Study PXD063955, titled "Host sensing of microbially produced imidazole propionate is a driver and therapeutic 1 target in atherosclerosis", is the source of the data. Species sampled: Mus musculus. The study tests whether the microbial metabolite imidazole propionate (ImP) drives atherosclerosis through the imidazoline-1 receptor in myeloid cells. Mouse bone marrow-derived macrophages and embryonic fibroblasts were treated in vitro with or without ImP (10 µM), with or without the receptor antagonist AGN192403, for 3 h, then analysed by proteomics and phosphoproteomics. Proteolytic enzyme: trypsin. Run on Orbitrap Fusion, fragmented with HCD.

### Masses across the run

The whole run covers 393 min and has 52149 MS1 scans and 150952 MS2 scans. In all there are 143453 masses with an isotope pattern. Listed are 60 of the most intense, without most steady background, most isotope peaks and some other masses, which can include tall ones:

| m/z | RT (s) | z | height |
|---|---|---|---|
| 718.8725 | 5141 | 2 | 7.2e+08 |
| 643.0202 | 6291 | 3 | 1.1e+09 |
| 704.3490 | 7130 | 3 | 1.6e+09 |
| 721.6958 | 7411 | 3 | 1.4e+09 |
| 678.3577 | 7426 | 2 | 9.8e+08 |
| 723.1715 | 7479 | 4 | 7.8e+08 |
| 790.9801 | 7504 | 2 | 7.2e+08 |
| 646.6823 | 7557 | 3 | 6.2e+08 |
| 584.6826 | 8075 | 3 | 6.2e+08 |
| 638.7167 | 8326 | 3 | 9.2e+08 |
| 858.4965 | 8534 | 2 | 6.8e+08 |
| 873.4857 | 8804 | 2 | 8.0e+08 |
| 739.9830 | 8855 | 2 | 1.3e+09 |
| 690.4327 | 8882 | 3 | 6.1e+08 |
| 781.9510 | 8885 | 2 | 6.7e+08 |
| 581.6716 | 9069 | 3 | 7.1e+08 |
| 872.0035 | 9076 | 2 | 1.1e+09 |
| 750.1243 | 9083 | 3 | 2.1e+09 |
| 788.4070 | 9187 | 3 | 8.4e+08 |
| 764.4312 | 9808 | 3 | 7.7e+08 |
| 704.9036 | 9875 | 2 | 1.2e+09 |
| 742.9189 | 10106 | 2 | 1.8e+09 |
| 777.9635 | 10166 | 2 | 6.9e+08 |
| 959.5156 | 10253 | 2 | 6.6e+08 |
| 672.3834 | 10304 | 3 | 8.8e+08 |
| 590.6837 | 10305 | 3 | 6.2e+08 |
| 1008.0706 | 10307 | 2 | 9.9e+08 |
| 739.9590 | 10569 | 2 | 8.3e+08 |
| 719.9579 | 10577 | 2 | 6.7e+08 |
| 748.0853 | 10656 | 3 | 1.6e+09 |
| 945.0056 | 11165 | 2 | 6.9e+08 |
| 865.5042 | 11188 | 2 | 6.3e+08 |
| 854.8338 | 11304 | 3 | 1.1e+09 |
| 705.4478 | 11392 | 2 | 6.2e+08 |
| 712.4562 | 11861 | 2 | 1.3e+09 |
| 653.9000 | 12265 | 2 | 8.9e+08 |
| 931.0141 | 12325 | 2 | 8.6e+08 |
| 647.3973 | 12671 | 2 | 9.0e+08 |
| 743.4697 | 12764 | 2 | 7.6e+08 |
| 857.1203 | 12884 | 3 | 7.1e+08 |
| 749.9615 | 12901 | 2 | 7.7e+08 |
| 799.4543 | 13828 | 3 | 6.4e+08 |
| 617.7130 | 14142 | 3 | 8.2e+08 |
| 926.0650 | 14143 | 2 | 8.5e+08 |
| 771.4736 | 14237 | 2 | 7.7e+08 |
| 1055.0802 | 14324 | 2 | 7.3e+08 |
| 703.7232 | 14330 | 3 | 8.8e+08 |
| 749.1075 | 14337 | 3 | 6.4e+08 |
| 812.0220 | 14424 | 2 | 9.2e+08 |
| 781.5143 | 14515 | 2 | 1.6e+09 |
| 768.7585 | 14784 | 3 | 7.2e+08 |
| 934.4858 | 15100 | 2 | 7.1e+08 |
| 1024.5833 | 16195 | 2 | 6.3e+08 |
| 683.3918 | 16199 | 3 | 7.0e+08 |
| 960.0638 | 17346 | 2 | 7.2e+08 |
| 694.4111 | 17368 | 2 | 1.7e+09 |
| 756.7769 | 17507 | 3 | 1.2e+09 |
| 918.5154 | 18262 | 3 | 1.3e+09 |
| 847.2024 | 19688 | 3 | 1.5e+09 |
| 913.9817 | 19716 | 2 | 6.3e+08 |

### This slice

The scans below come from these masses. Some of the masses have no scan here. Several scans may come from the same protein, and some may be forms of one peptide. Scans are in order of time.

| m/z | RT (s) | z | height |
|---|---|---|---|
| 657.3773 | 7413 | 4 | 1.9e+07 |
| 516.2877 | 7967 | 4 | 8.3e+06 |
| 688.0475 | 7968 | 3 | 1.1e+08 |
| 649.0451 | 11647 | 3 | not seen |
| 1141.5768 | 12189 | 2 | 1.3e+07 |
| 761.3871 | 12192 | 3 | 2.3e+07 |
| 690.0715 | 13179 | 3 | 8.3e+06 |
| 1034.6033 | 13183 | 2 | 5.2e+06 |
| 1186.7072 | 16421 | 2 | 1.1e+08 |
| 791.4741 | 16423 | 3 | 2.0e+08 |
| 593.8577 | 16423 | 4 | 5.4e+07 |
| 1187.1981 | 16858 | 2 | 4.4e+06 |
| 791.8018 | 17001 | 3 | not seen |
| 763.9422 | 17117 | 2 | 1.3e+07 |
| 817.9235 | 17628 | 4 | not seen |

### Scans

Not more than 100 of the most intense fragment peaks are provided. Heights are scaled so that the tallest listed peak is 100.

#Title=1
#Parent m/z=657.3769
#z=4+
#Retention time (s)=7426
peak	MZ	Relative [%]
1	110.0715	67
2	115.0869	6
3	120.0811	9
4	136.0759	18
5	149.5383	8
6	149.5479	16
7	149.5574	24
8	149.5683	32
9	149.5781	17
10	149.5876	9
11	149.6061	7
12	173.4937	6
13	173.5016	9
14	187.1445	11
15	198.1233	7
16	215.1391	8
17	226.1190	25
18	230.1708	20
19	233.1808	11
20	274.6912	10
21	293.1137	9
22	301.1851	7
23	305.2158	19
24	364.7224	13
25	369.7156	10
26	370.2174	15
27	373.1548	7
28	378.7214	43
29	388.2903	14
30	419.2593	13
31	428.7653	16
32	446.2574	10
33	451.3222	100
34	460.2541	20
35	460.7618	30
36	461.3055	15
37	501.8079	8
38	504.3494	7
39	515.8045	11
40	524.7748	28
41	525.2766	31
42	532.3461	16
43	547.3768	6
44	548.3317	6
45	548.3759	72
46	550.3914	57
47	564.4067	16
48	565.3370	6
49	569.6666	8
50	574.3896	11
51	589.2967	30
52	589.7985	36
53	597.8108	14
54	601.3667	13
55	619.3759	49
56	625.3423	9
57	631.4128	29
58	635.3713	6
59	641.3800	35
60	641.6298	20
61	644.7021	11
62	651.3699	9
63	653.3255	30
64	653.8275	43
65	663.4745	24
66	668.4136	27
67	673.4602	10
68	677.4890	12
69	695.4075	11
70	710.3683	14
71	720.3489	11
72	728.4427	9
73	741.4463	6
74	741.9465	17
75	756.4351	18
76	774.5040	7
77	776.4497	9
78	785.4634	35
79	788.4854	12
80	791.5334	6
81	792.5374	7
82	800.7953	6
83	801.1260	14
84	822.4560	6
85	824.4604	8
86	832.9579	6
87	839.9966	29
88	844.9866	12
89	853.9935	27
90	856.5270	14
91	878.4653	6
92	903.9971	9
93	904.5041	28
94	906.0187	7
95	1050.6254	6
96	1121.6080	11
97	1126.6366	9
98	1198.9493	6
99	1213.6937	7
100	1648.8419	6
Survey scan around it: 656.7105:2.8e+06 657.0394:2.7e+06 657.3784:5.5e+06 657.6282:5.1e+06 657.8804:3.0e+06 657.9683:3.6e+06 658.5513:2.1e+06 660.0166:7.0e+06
Assignment: (tmtpro)-GVIVDK(tmtpro)DFSHPQM(ox)PK(tmtpro) (99%)
Source protein: T-complex protein 1 subunit epsilon (Cct5, P80316)
Fragment ions: 451.32 is y_1 | 548.38 is y_2 | 110.07 is imm(H) | 785.46 is b_9++ | 641.38 is p-CH4SO++++ | 460.76 is y_5++ | 631.41 is y_3-CH4SO | 853.99 is b_10++ | 668.41 is b_7++ | 641.63 is p-CH4SO++++ iso1 | 305.22 is cleaved tag | 741.95 is b_8++ | 428.77 is y_5-CH4SO++ | 461.31 is b_2 | 856.53 is y_5-CH4SO | 844.99 is b_10-H2O++ | 788.49 is b_5 | 644.70 is b_12+++ | 574.39 is b_3 | 695.41 is y_3 | 673.46 is b_4 | 274.69 is y_2++ | 120.08 is imm(F) | 569.67 is b_10+++ | 373.15 is int PQM(ox)
Further peaks fit a co-eluting peptide: (tmtpro)-NISHYEEQLVK(tmtpro) (3+), giving 532.35 is b_2 | 550.39 is y_2 | 619.38 is b_3 | 663.47 is y_3 | 756.44 is b_4 | 791.53 is y_4

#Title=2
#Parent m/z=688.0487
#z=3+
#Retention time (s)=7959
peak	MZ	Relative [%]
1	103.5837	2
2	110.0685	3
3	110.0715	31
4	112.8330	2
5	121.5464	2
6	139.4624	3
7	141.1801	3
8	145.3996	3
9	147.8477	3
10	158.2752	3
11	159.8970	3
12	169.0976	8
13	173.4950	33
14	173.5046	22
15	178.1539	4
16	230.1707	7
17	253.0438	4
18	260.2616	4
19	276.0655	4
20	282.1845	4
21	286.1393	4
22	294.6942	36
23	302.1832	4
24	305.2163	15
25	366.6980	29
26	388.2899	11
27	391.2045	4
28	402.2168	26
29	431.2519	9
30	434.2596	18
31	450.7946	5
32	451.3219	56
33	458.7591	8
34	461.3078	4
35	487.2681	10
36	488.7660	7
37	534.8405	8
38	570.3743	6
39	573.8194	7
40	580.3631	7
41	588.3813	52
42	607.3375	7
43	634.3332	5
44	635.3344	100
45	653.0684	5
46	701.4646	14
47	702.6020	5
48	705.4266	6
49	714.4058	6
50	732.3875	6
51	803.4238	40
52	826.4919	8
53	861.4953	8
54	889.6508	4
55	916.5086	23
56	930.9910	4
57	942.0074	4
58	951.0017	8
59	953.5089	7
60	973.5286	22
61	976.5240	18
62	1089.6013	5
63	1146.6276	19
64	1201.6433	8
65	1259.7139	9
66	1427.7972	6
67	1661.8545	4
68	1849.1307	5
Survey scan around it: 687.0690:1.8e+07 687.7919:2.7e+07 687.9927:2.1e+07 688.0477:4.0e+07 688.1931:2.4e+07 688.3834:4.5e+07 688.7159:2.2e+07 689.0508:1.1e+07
Assignment: (tmtpro)-ESNPALGIDC(cam)LHK(tmtpro) (99%)
Source protein: T-complex protein 1 subunit epsilon (Cct5, P80316)
Fragment ions: 635.33 is b_3 | 451.32 is y_1 | 588.38 is y_2 | 803.42 is b_5 | 294.69 is y_2++ | 110.07 is imm(H) | 916.51 is b_6 | 973.53 is b_7 | 1146.63 is y_7 | 434.26 is b_1 | 976.52 is y_5 | 305.22 is cleaved tag | 701.46 is y_3 | 431.25 is y_4++ | 1259.71 is y_8 | 861.50 is y_4 | 169.10 is int PA | 1201.64 is b_9 | 488.77 is y_5++ | 607.34 is a_3 | 573.82 is y_7++ | 732.39 is b_4 | 714.41 is y_10++ | 1427.80 is y_10 | 570.37 is y_2-H2O | 1089.60 is y_6 | 286.14 is int GID | 276.07 is int DC(cam) | 282.18 is int PAL

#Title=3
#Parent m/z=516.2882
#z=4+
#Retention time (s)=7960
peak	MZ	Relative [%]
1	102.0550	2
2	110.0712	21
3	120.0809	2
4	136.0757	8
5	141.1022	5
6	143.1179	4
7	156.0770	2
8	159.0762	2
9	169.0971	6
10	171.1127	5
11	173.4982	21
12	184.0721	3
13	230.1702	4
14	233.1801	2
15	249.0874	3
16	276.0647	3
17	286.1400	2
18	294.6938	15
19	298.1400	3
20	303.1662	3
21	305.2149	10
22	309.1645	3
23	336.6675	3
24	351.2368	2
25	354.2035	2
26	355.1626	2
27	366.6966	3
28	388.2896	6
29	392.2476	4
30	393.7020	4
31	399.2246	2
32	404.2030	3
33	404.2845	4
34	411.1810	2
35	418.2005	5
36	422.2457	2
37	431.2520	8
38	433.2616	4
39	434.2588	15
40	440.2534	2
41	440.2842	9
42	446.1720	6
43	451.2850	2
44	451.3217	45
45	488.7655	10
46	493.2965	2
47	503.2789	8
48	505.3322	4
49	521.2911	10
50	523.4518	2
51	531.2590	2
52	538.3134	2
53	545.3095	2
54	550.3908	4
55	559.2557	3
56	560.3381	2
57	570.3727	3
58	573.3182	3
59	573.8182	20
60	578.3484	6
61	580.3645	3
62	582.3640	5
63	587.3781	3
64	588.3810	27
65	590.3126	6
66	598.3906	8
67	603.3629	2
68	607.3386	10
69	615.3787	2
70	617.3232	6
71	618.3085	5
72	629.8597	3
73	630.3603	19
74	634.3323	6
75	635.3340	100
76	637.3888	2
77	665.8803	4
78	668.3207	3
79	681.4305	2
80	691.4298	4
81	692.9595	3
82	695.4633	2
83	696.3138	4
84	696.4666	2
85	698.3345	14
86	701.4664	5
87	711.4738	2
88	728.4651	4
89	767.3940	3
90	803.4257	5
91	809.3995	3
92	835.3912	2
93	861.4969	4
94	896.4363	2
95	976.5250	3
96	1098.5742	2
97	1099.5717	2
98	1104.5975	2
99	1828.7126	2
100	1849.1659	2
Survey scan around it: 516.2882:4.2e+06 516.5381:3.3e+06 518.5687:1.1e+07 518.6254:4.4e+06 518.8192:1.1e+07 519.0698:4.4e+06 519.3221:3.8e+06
Same neutral mass as scan 2, in a different charge state and at about the same time. Recurring here: that scan's y_2, y_2++, y_3, y_4, y_4++, y_5, y_5++ and y_7++.
Assignment: (tmtpro)-ESNPALGIDC(cam)LHK(tmtpro) (99%)
Source protein: T-complex protein 1 subunit epsilon (Cct5, P80316)
Fragment ions: 635.33 is b_3 | 451.32 is y_1 | 588.38 is y_2 | 110.07 is imm(H) | 573.82 is y_7++ | 630.36 is y_8++ | 294.69 is y_2++ | 434.26 is b_1 | 521.29 is b_2 | 305.21 is cleaved tag | 607.34 is a_3 | 488.77 is y_5++ | 503.28 is b_2-H2O | 431.25 is y_4++ | 617.32 is b_3-H2O | 169.10 is int PA | 446.17 is int GIDC(cam) | 803.43 is b_5 | 141.10 is int PA-CO | 701.47 is y_3 | 618.31 is b_3-NH3 | 171.11 is int LG | 143.12 is int LG-CO | 665.88 is y_9++ | 861.50 is y_4 | 276.06 is int DC(cam) | 976.53 is y_5 | 570.37 is y_2-H2O | 351.24 is y_3++ | 545.31 is y_6++ | 102.06 is imm(E) | 286.14 is int GID | 411.18 is int C(cam)LH | 399.22 is int LGID | 493.30 is a_2

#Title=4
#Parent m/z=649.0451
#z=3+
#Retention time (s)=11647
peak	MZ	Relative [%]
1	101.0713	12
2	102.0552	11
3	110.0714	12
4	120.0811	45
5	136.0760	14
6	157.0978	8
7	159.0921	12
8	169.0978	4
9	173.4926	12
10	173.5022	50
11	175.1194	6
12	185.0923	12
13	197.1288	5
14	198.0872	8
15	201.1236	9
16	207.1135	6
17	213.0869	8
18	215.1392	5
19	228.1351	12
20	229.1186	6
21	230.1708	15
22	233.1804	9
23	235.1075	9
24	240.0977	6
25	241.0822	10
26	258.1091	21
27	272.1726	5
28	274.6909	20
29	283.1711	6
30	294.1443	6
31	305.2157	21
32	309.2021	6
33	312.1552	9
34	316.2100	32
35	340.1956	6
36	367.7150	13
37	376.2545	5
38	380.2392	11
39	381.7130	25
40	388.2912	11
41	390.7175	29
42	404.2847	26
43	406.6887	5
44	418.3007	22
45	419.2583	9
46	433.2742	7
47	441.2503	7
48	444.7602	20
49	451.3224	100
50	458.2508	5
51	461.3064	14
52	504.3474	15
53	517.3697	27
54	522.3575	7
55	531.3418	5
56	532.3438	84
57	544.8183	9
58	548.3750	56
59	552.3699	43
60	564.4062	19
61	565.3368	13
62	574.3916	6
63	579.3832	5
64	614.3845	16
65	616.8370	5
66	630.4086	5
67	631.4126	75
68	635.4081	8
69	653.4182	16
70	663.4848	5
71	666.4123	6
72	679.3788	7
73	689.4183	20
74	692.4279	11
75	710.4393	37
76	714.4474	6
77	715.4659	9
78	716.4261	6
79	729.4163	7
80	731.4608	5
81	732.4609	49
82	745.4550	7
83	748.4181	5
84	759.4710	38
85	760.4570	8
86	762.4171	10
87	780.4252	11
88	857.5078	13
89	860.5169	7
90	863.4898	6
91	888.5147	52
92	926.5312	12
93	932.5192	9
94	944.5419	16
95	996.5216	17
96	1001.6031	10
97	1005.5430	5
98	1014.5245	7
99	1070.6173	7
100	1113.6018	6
Assignment: (tmtpro)-AGVVQEISFGTTK(tmtpro) (99%)
Source protein: T-complex protein 1 subunit epsilon (Cct5, P80316)
Fragment ions: 451.32 is y_1 | 532.34 is b_3 | 631.41 is b_4 | 888.51 is b_6 | 120.08 is imm(F) | 552.37 is y_2 | 759.47 is b_5 | 710.44 is y_4 | 305.22 is cleaved tag | 653.42 is y_3 | 944.54 is y_6 | 504.35 is a_3 | 857.51 is y_5 | 926.53 is y_6-H2O | 101.07 is imm(Q) | 692.43 is y_4-H2O | 102.06 is imm(E) | 1001.60 is b_7 | 635.41 is y_3-H2O | 1070.62 is b_8-H2O | 433.27 is b_2 | 860.52 is a_6 | 748.42 is y_11-NH3++ | 376.25 is b_1

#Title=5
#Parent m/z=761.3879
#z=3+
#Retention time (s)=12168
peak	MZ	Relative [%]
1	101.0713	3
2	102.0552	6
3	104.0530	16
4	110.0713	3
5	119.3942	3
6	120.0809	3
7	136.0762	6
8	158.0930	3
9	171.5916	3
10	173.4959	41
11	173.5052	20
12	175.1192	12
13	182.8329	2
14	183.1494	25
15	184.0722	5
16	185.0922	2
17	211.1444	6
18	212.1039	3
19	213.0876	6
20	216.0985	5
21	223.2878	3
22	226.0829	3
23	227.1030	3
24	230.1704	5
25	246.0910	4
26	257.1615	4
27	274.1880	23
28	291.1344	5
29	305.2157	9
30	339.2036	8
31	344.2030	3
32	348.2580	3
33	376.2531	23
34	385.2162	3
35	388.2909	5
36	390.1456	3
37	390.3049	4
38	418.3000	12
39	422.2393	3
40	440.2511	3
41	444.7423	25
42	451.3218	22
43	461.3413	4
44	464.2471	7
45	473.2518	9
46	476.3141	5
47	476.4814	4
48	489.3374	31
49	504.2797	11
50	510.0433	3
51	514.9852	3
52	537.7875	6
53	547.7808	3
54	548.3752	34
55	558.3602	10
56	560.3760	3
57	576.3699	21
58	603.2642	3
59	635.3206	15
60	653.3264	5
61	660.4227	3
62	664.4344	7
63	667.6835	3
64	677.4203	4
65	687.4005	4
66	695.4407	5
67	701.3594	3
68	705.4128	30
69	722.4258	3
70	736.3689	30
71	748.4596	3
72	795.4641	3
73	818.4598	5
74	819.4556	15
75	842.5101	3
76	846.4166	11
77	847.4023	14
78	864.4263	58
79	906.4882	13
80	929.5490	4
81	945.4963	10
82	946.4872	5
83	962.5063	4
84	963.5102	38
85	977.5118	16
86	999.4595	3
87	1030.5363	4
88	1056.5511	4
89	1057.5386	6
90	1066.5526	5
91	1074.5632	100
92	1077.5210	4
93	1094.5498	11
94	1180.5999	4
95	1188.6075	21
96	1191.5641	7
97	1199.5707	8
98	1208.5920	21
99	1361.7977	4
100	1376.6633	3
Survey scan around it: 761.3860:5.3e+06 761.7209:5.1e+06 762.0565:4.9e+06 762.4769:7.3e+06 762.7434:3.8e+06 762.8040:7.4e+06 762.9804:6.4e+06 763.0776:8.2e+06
Assignment: (tmtpro)-ALSENSGMNPIQTMTEVR (99%)
Source protein: T-complex protein 1 subunit epsilon (Cct5, P80316)
Fragment ions: 1074.56 is y_9 | 864.43 is y_7 | 963.51 is b_7 | 548.38 is a_3 | 489.34 is b_2 | 705.41 is b_4 | 736.37 is y_6 | 183.15 is int PI-CO | 274.19 is y_2 | 376.25 is b_1 | 576.37 is b_3 | 1208.59 is b_9 | 1188.61 is y_10 | 977.51 is y_8 | 104.05 is imm(M) | 819.46 is b_5 | 635.32 is y_5 | 847.40 is y_7-NH3 | 906.49 is b_6 | 175.12 is y_1 | 1094.55 is b_8 | 504.28 is y_4 | 846.42 is y_7-H2O | 558.36 is b_3-H2O | 945.50 is b_7-H2O | 305.22 is cleaved tag | 339.20 is int PIQ | 1191.56 is b_9-NH3 | 1057.54 is y_9-NH3 | 211.14 is int PI | 102.06 is imm(E) | 537.79 is y_9++ | 946.49 is b_7-NH3 | 1066.55 is a_8 | 677.42 is a_4 | 687.40 is b_4-H2O | 1056.55 is y_9-H2O | 257.16 is y_2-NH3 | 1180.60 is a_9 | 246.09 is int MN | 1077.52 is b_8-NH3 | 461.34 is a_2 | 1376.66 is y_12 | 212.10 is int NP | 348.26 is a_1 | 101.07 is imm(Q) | 385.22 is y_3-H2O | 158.09 is y_1-NH3 | 390.15 is int NSGM | 440.25 is int PIQT

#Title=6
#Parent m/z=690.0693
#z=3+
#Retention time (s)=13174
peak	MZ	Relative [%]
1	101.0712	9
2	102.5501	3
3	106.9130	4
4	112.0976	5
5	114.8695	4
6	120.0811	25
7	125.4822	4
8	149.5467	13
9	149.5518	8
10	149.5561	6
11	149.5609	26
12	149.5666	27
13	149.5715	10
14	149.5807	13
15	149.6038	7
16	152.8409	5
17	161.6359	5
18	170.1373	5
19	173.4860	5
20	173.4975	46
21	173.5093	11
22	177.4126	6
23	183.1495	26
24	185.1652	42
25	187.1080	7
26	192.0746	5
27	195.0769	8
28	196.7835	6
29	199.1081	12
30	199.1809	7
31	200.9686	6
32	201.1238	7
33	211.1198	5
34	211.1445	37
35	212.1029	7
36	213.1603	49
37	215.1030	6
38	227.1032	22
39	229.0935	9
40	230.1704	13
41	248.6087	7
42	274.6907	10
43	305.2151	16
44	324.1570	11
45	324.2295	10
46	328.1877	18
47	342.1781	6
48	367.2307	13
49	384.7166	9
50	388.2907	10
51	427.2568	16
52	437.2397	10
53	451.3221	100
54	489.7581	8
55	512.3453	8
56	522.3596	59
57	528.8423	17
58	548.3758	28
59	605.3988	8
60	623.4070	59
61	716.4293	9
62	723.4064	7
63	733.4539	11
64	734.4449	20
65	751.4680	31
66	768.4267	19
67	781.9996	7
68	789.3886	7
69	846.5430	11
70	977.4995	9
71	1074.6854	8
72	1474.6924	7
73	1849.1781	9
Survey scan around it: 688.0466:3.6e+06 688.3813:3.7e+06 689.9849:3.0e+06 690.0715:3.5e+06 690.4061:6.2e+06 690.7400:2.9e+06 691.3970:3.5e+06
Assignment: VLVDINNPEPLIQTAK(tmtpro) (99%)
Source protein: T-complex protein 1 subunit epsilon (Cct5, P80316)
Fragment ions: 451.32 is y_1 | 623.41 is y_3 | 522.36 is y_2 | 213.16 is b_2 | 185.17 is a_2 | 211.14 is int PL | 751.47 is y_4 | 183.15 is int PL-CO | 227.10 is int PE | 734.44 is y_4-NH3 | 768.43 is b_7 | 328.19 is int LVD | 528.84 is y_7-H2O++ | 305.22 is cleaved tag | 427.26 is b_4 | 367.23 is y_4-H2O++ | 199.11 is int PE-CO | 324.16 is int PEP | 846.54 is y_5-H2O | 733.45 is y_4-H2O | 324.23 is int PLI | 437.24 is int PEPL | 977.50 is b_9-NH3 | 101.07 is imm(Q) | 229.09 is int NN | 1074.69 is y_7 | 605.40 is y_3-H2O | 212.10 is int NP | 187.11 is int VD-CO | 342.18 is int INN | 215.10 is int VD

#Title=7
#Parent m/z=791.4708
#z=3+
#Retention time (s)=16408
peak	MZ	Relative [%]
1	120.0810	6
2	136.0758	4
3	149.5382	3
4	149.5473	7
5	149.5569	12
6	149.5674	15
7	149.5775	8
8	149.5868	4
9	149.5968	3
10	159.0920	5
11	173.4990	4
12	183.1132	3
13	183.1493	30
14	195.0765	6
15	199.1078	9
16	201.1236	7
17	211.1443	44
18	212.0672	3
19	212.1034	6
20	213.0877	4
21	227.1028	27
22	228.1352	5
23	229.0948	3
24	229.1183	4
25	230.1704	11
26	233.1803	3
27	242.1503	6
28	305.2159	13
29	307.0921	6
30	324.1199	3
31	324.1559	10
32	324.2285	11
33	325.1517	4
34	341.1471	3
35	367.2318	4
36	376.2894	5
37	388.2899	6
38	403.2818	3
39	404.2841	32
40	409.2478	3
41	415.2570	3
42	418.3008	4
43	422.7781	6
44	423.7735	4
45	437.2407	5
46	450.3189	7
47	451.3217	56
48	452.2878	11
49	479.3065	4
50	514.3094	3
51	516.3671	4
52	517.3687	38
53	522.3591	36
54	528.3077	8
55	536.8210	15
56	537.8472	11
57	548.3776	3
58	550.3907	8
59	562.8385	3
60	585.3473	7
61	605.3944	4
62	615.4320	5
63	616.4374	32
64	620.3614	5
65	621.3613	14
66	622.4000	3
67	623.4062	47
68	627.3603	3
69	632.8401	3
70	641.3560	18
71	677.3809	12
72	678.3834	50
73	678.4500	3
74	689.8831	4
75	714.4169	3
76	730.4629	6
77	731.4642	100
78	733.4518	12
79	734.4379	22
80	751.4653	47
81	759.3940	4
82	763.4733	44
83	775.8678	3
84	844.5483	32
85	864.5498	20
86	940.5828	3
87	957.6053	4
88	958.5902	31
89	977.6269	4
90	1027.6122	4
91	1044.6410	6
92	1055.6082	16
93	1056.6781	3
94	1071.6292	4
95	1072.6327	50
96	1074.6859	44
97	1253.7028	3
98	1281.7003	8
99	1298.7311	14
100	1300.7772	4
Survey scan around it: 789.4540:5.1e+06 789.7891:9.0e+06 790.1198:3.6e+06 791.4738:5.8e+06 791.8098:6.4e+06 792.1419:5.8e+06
Relative to scan 6, the neutral mass is about 304.20 Da heavier. Recurring here: scan 6's y_1, y_2, y_3, y_4 and y_7. Moved by the same mass: that scan's b_2 to 517.37, b_4 to 731.46, b_7 to 1072.63.
Assignment: (tmtpro)-VLVDINNPEPLIQTAK(tmtpro) (99%)
Source protein: T-complex protein 1 subunit epsilon (Cct5, P80316)
Fragment ions: 731.46 is b_4 | 451.32 is y_1 | 1072.63 is b_7 | 678.38 is int PEPLIQ | 623.41 is y_3 | 751.47 is y_4 | 211.14 is int PL | 1074.69 is y_7 | 517.37 is b_2 | 522.36 is y_2 | 844.55 is b_5 | 616.44 is b_3 | 404.28 is b_1 | 958.59 is b_6 | 183.15 is int PL-CO | 227.10 is int PE | 734.44 is y_4-NH3 | 864.55 is y_5 | 1055.61 is b_7-NH3 | 1298.73 is b_9 | 305.22 is cleaved tag | 733.45 is y_4-H2O | 537.85 is y_7++ | 324.23 is int PLI | 452.29 is int PLIQ | 324.16 is int PEP | 199.11 is int PE-CO | 1281.70 is b_9-NH3 | 201.12 is int DI-CO | 1044.64 is a_7 | 242.15 is int IQ | 212.10 is int NP | 376.29 is a_1 | 437.24 is int PEPL | 228.14 is int IN | 229.12 is int DI | 977.63 is y_6 | 367.23 is y_4-H2O++ | 1300.78 is y_9 | 423.77 is y_5-H2O++ | 605.39 is y_3-H2O | 1056.68 is y_7-H2O | 940.58 is b_6-H2O | 341.15 is int NPE | 229.09 is int NN

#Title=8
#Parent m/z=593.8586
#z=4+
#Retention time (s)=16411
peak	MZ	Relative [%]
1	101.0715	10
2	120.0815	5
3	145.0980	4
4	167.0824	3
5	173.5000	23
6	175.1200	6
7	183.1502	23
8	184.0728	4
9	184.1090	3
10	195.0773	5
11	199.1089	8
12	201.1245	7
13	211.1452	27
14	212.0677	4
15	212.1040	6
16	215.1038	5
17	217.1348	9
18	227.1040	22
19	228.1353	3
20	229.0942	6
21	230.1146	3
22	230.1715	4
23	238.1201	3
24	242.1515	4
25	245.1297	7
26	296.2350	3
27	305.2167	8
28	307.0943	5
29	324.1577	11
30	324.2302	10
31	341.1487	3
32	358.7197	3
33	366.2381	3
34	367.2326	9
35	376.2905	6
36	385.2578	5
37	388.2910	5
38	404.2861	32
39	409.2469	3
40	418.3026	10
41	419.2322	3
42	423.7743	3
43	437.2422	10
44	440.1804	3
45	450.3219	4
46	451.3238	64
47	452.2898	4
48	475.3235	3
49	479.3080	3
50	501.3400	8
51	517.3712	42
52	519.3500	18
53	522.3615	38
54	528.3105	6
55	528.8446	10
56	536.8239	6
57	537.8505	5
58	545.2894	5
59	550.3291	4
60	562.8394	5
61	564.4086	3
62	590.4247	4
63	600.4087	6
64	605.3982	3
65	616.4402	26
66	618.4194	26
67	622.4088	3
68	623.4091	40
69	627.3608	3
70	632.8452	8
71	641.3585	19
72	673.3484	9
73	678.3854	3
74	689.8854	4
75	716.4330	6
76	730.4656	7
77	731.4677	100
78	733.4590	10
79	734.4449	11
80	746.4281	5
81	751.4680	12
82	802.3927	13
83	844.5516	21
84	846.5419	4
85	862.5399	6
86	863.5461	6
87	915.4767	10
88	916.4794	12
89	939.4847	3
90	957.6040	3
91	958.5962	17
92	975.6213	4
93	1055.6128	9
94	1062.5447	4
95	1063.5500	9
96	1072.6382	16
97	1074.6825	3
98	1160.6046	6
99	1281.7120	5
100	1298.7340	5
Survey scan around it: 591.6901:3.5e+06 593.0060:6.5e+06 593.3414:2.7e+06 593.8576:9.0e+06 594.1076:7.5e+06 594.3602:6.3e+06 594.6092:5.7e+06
The same neutral mass as scan 7, at another charge and at about the same time. The peaks in common include that scan's b_7, b_9, y_1, y_2, y_3, y_4, y_7 and y_7++.
Assignment: (tmtpro)-VLVDINNPEPLIQTAK(tmtpro) (99%)
Source protein: T-complex protein 1 subunit epsilon (Cct5, P80316)
Fragment ions: 731.47 is b_4 | 451.32 is y_1 | 517.37 is b_2 | 623.41 is y_3 | 522.36 is y_2 | 404.29 is b_1 | 211.15 is int PL | 616.44 is b_3 | 183.15 is int PL-CO | 227.10 is int PE | 844.55 is b_5 | 958.60 is b_6 | 1072.64 is b_7 | 751.47 is y_4 | 324.16 is int PEP | 734.44 is y_4-NH3 | 437.24 is int PEPL | 324.23 is int PLI | 528.84 is y_7-H2O++ | 733.46 is y_4-H2O | 101.07 is imm(Q) | 367.23 is y_4-H2O++ | 1055.61 is b_7-NH3 | 305.22 is cleaved tag | 199.11 is int PE-CO | 376.29 is a_1 | 212.10 is int NP | 229.09 is int NN | 1281.71 is b_9-NH3 | 215.10 is int VD | 537.85 is y_7++ | 1298.73 is b_9 | 452.29 is int PLIQ | 242.15 is int IQ | 550.33 is int PEPLI | 846.54 is y_5-H2O | 341.15 is int NPE | 1074.68 is y_7 | 184.11 is int NP-CO | 230.11 is int QT | 678.39 is int PEPLIQ | 423.77 is y_5-H2O++ | 605.40 is y_3-H2O | 228.14 is int IN
Further peaks fit a co-eluting peptide: (tmtpro)-ITVPFLEQC(cam)PIR (3+), giving 175.12 is y_1 | 385.26 is y_3 | 519.35 is b_2 | 545.29 is y_4 | 618.42 is b_3 | 673.35 is y_5 | 802.39 is y_6 | 862.54 is b_5 | 915.48 is y_7 | 975.62 is b_6 | 1062.54 is y_8

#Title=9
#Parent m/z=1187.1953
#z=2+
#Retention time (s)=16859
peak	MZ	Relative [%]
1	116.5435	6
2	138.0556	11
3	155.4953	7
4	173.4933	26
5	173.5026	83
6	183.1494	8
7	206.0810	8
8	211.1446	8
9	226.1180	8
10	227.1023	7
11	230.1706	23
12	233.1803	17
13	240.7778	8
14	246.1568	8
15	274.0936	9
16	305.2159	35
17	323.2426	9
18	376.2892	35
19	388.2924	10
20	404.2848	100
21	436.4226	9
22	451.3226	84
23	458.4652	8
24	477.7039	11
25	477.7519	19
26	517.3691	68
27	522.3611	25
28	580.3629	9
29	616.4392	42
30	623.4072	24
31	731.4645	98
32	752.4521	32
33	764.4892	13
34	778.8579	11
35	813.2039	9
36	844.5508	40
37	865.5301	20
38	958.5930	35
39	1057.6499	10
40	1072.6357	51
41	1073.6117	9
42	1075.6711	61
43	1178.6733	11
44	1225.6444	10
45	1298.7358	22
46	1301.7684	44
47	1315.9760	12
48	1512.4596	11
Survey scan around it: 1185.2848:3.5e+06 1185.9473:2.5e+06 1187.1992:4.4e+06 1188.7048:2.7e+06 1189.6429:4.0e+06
Relative to scan 8, this peptide measures about 0.97 Da heavier. The peaks in common include scan 8's b_4, b_5, b_6, b_7, b_9, y_1, y_2 and y_3. Moved by the same mass: that scan's y_4 to 752.45, y_7 to 1075.67.
Assignment: (tmtpro)-VLVDINNPEPLIQ(deam)TAK(tmtpro) (99%)
Source protein: T-complex protein 1 subunit epsilon (Cct5, P80316)
Fragment ions: 404.28 is b_1 | 731.46 is b_4 | 451.32 is y_1 | 517.37 is b_2 | 1075.67 is y_7 | 1072.64 is b_7 | 1301.77 is y_9 | 616.44 is b_3 | 844.55 is b_5 | 305.22 is cleaved tag | 958.59 is b_6 | 376.29 is a_1 | 752.45 is y_4 | 522.36 is y_2 | 623.41 is y_3 | 1298.74 is b_9 | 865.53 is y_5 | 183.15 is int PL-CO | 211.14 is int PL | 227.10 is int PE

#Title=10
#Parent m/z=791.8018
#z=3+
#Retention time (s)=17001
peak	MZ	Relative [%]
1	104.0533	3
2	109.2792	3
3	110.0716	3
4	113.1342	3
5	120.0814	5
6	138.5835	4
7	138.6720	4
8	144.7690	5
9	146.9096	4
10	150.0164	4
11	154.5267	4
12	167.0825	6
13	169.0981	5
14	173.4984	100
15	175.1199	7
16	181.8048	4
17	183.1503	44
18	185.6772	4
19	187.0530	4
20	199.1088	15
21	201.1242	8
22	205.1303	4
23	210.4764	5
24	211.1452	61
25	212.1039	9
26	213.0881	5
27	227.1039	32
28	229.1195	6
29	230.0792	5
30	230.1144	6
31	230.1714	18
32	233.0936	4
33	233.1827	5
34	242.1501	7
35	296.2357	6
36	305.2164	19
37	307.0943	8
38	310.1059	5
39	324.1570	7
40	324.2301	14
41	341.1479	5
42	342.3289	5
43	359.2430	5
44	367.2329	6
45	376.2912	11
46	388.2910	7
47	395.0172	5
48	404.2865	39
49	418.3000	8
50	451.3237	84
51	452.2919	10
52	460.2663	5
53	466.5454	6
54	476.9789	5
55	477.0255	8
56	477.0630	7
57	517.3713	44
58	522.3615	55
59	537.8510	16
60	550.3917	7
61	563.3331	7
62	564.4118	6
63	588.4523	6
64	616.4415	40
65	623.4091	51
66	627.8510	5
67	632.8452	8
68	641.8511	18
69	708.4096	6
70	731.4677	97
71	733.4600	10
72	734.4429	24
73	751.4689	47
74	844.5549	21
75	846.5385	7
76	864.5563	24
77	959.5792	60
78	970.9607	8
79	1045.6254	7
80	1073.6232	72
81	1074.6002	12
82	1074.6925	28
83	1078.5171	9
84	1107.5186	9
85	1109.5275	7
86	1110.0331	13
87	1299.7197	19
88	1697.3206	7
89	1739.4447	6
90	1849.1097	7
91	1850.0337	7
Same neutral mass as scan 9, at another charge, but 2 min later. A modification may sit on another residue here, which would move the fragments between the two sites. Recurring here: scan 9's b_1, b_2, b_3, b_4, b_5, y_1, y_2 and y_3.
Assignment: (tmtpro)-VLVDIN(deam)NPEPLIQTAK(tmtpro) (95%)
Source protein: T-complex protein 1 subunit epsilon (Cct5, P80316)
Fragment ions: 731.47 is b_4 | 451.32 is y_1 | 1073.62 is b_7 | 211.15 is int PL | 959.58 is b_6 | 522.36 is y_2 | 623.41 is y_3 | 751.47 is y_4 | 517.37 is b_2 | 183.15 is int PL-CO | 616.44 is b_3 | 404.29 is b_1 | 227.10 is int PE | 1074.69 is y_7 | 734.44 is y_4-NH3 | 864.56 is y_5 | 844.55 is b_5 | 1299.72 is b_9 | 305.22 is cleaved tag | 537.85 is y_7++ | 199.11 is int PE-CO | 324.23 is int PLI | 376.29 is a_1 | 452.29 is int PLIQ | 733.46 is y_4-H2O | 212.10 is int NP | 201.12 is int DI-CO | 846.54 is y_5-H2O | 324.16 is int PEP | 1045.63 is a_7 | 242.15 is int IQ | 367.23 is y_4-H2O++ | 230.11 is int QT | 229.12 is int DI | 341.15 is int NPE | 230.08 is int N(deam)N

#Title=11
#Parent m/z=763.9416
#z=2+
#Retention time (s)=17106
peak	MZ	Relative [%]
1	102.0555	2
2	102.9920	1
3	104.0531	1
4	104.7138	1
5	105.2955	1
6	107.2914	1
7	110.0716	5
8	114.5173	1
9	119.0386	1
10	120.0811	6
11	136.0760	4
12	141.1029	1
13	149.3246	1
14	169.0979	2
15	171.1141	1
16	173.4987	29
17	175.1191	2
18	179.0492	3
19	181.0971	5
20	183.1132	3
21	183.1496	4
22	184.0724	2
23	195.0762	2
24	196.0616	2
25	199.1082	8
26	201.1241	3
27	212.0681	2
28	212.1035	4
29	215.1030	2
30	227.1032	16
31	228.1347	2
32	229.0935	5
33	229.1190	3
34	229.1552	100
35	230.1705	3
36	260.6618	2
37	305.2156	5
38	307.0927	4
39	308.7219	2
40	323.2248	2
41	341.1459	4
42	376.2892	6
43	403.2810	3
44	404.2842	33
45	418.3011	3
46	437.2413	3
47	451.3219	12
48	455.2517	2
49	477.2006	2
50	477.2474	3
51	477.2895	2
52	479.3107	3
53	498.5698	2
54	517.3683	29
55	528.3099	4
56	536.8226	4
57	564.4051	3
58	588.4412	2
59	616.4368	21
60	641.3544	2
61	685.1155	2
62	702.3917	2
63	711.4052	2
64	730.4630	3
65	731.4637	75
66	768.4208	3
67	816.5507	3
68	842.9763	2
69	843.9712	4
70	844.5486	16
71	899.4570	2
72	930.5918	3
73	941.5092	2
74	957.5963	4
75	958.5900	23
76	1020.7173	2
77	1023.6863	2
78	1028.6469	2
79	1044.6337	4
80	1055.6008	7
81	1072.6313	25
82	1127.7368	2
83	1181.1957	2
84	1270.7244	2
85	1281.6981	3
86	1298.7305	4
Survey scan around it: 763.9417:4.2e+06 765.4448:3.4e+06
Compared with scan 7, this peptide measures about 845.52 Da lighter. Shared peaks include that scan's b_1, b_2, b_3, b_4, b_5, b_6, b_7 and b_9. Moved by the same mass: scan 7's y_9 to 455.25 (y_4 here).
Assignment: (tmtpro)-VLVDINNPEPL (99%)
Source protein: T-complex protein 1 subunit epsilon (Cct5, P80316)
Fragment ions: 229.16 is y_2 | 731.46 is b_4 | 404.28 is b_1 | 517.37 is b_2 | 1072.63 is b_7 | 958.59 is b_6 | 616.44 is b_3 | 227.10 is int PE | 844.55 is b_5 | 199.11 is int PE-CO | 1055.60 is b_7-NH3 | 376.29 is a_1 | 305.22 is cleaved tag | 229.09 is int NN | 1298.73 is b_9 | 212.10 is int NP | 341.15 is int NPE | 1044.63 is a_7 | 229.12 is int DI | 816.55 is a_5 | 437.24 is y_4-H2O | 201.12 is int DI-CO | 930.59 is a_6 | 1281.70 is b_9-NH3 | 588.44 is a_3 | 215.10 is int VD | 455.25 is y_4 | 228.13 is int IN | 102.06 is imm(E)

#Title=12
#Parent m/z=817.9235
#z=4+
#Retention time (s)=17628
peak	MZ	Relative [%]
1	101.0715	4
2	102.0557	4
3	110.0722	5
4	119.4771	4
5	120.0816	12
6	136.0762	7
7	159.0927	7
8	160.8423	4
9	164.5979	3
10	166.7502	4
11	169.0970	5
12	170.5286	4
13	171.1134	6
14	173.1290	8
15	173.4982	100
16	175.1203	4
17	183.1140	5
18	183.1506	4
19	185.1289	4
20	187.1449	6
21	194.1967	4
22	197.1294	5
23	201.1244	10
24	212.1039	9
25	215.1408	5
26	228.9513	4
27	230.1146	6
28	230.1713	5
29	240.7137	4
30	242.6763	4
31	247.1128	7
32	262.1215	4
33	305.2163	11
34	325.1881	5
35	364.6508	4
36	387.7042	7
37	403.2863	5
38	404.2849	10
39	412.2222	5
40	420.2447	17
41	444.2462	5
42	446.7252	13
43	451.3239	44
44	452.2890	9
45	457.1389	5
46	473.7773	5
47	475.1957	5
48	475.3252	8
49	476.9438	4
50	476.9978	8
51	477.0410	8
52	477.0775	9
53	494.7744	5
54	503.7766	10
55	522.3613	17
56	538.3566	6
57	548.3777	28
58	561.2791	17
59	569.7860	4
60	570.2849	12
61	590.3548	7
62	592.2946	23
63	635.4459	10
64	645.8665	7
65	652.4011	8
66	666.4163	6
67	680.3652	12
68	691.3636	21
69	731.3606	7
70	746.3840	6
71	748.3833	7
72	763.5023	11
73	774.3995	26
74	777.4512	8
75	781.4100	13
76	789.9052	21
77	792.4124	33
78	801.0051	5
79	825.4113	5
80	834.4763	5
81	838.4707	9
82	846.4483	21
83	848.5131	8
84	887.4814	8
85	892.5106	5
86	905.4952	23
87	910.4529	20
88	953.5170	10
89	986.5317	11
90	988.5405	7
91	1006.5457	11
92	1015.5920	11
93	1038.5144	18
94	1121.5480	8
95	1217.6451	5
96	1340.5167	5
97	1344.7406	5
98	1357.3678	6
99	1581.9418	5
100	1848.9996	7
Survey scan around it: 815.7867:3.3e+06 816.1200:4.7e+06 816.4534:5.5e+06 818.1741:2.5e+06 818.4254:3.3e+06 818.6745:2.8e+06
Assignment: (tmtpro)-DGDVTITNDGATILSMMDVDHQIAK(tmtpro) (99%)
Source protein: T-complex protein 1 subunit epsilon (Cct5, P80316)
Fragment ions: 451.32 is y_1 | 792.41 is b_5 | 774.40 is b_5-H2O | 905.50 is b_6 | 592.29 is b_3 | 789.91 is y_11++ | 846.45 is y_12++ | 691.36 is b_4 | 522.36 is y_2 | 420.24 is b_1 | 1015.59 is y_6 | 1006.55 is b_7 | 763.50 is y_4 | 305.22 is cleaved tag | 953.52 is y_14++ | 635.45 is y_3 | 212.10 is int GAT-H2O | 887.48 is b_6-H2O | 988.54 is b_7-H2O | 746.38 is y_10++ | 230.11 is int GAT | 110.07 is imm(H) | 101.07 is imm(Q)

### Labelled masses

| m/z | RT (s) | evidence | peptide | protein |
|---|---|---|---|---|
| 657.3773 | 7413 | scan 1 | (tmtpro)-GVIVDK(tmtpro)DFSHPQM(ox)PK(tmtpro) | Cct5 |
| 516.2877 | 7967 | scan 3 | (tmtpro)-ESNPALGIDC(cam)LHK(tmtpro) | Cct5 |
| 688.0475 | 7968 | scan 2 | (tmtpro)-ESNPALGIDC(cam)LHK(tmtpro) | Cct5 |
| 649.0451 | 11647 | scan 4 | (tmtpro)-AGVVQEISFGTTK(tmtpro) | Cct5 |
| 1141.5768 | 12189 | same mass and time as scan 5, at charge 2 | (tmtpro)-ALSENSGMNPIQTMTEVR | Cct5 |
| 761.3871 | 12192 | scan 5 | (tmtpro)-ALSENSGMNPIQTMTEVR | Cct5 |
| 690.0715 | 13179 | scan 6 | VLVDINNPEPLIQTAK(tmtpro) | Cct5 |
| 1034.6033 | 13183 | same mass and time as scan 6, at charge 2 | VLVDINNPEPLIQTAK(tmtpro) | Cct5 |
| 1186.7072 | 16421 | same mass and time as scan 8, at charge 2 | (tmtpro)-VLVDINNPEPLIQTAK(tmtpro) | Cct5 |
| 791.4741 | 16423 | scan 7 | (tmtpro)-VLVDINNPEPLIQTAK(tmtpro) | Cct5 |
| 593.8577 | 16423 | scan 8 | (tmtpro)-VLVDINNPEPLIQTAK(tmtpro) | Cct5 |
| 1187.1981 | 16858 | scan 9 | (tmtpro)-VLVDINNPEPLIQ(deam)TAK(tmtpro) | Cct5 |
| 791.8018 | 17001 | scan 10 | (tmtpro)-VLVDIN(deam)NPEPLIQTAK(tmtpro) | Cct5 |
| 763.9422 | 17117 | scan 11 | (tmtpro)-VLVDINNPEPL | Cct5 |
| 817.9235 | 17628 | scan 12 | (tmtpro)-DGDVTITNDGATILSMMDVDHQIAK(tmtpro) | Cct5 |

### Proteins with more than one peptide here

- Scans 1, 2, 3, 4, 5, 6, 7, 8, 9, 10, 11 and 12: 7 peptides of T-complex protein 1 subunit epsilon (Cct5, P80316). These scans cover residues 65-89, 155-170, 227-241, 356-368, 461-478 and 484-496 of its 541 residues.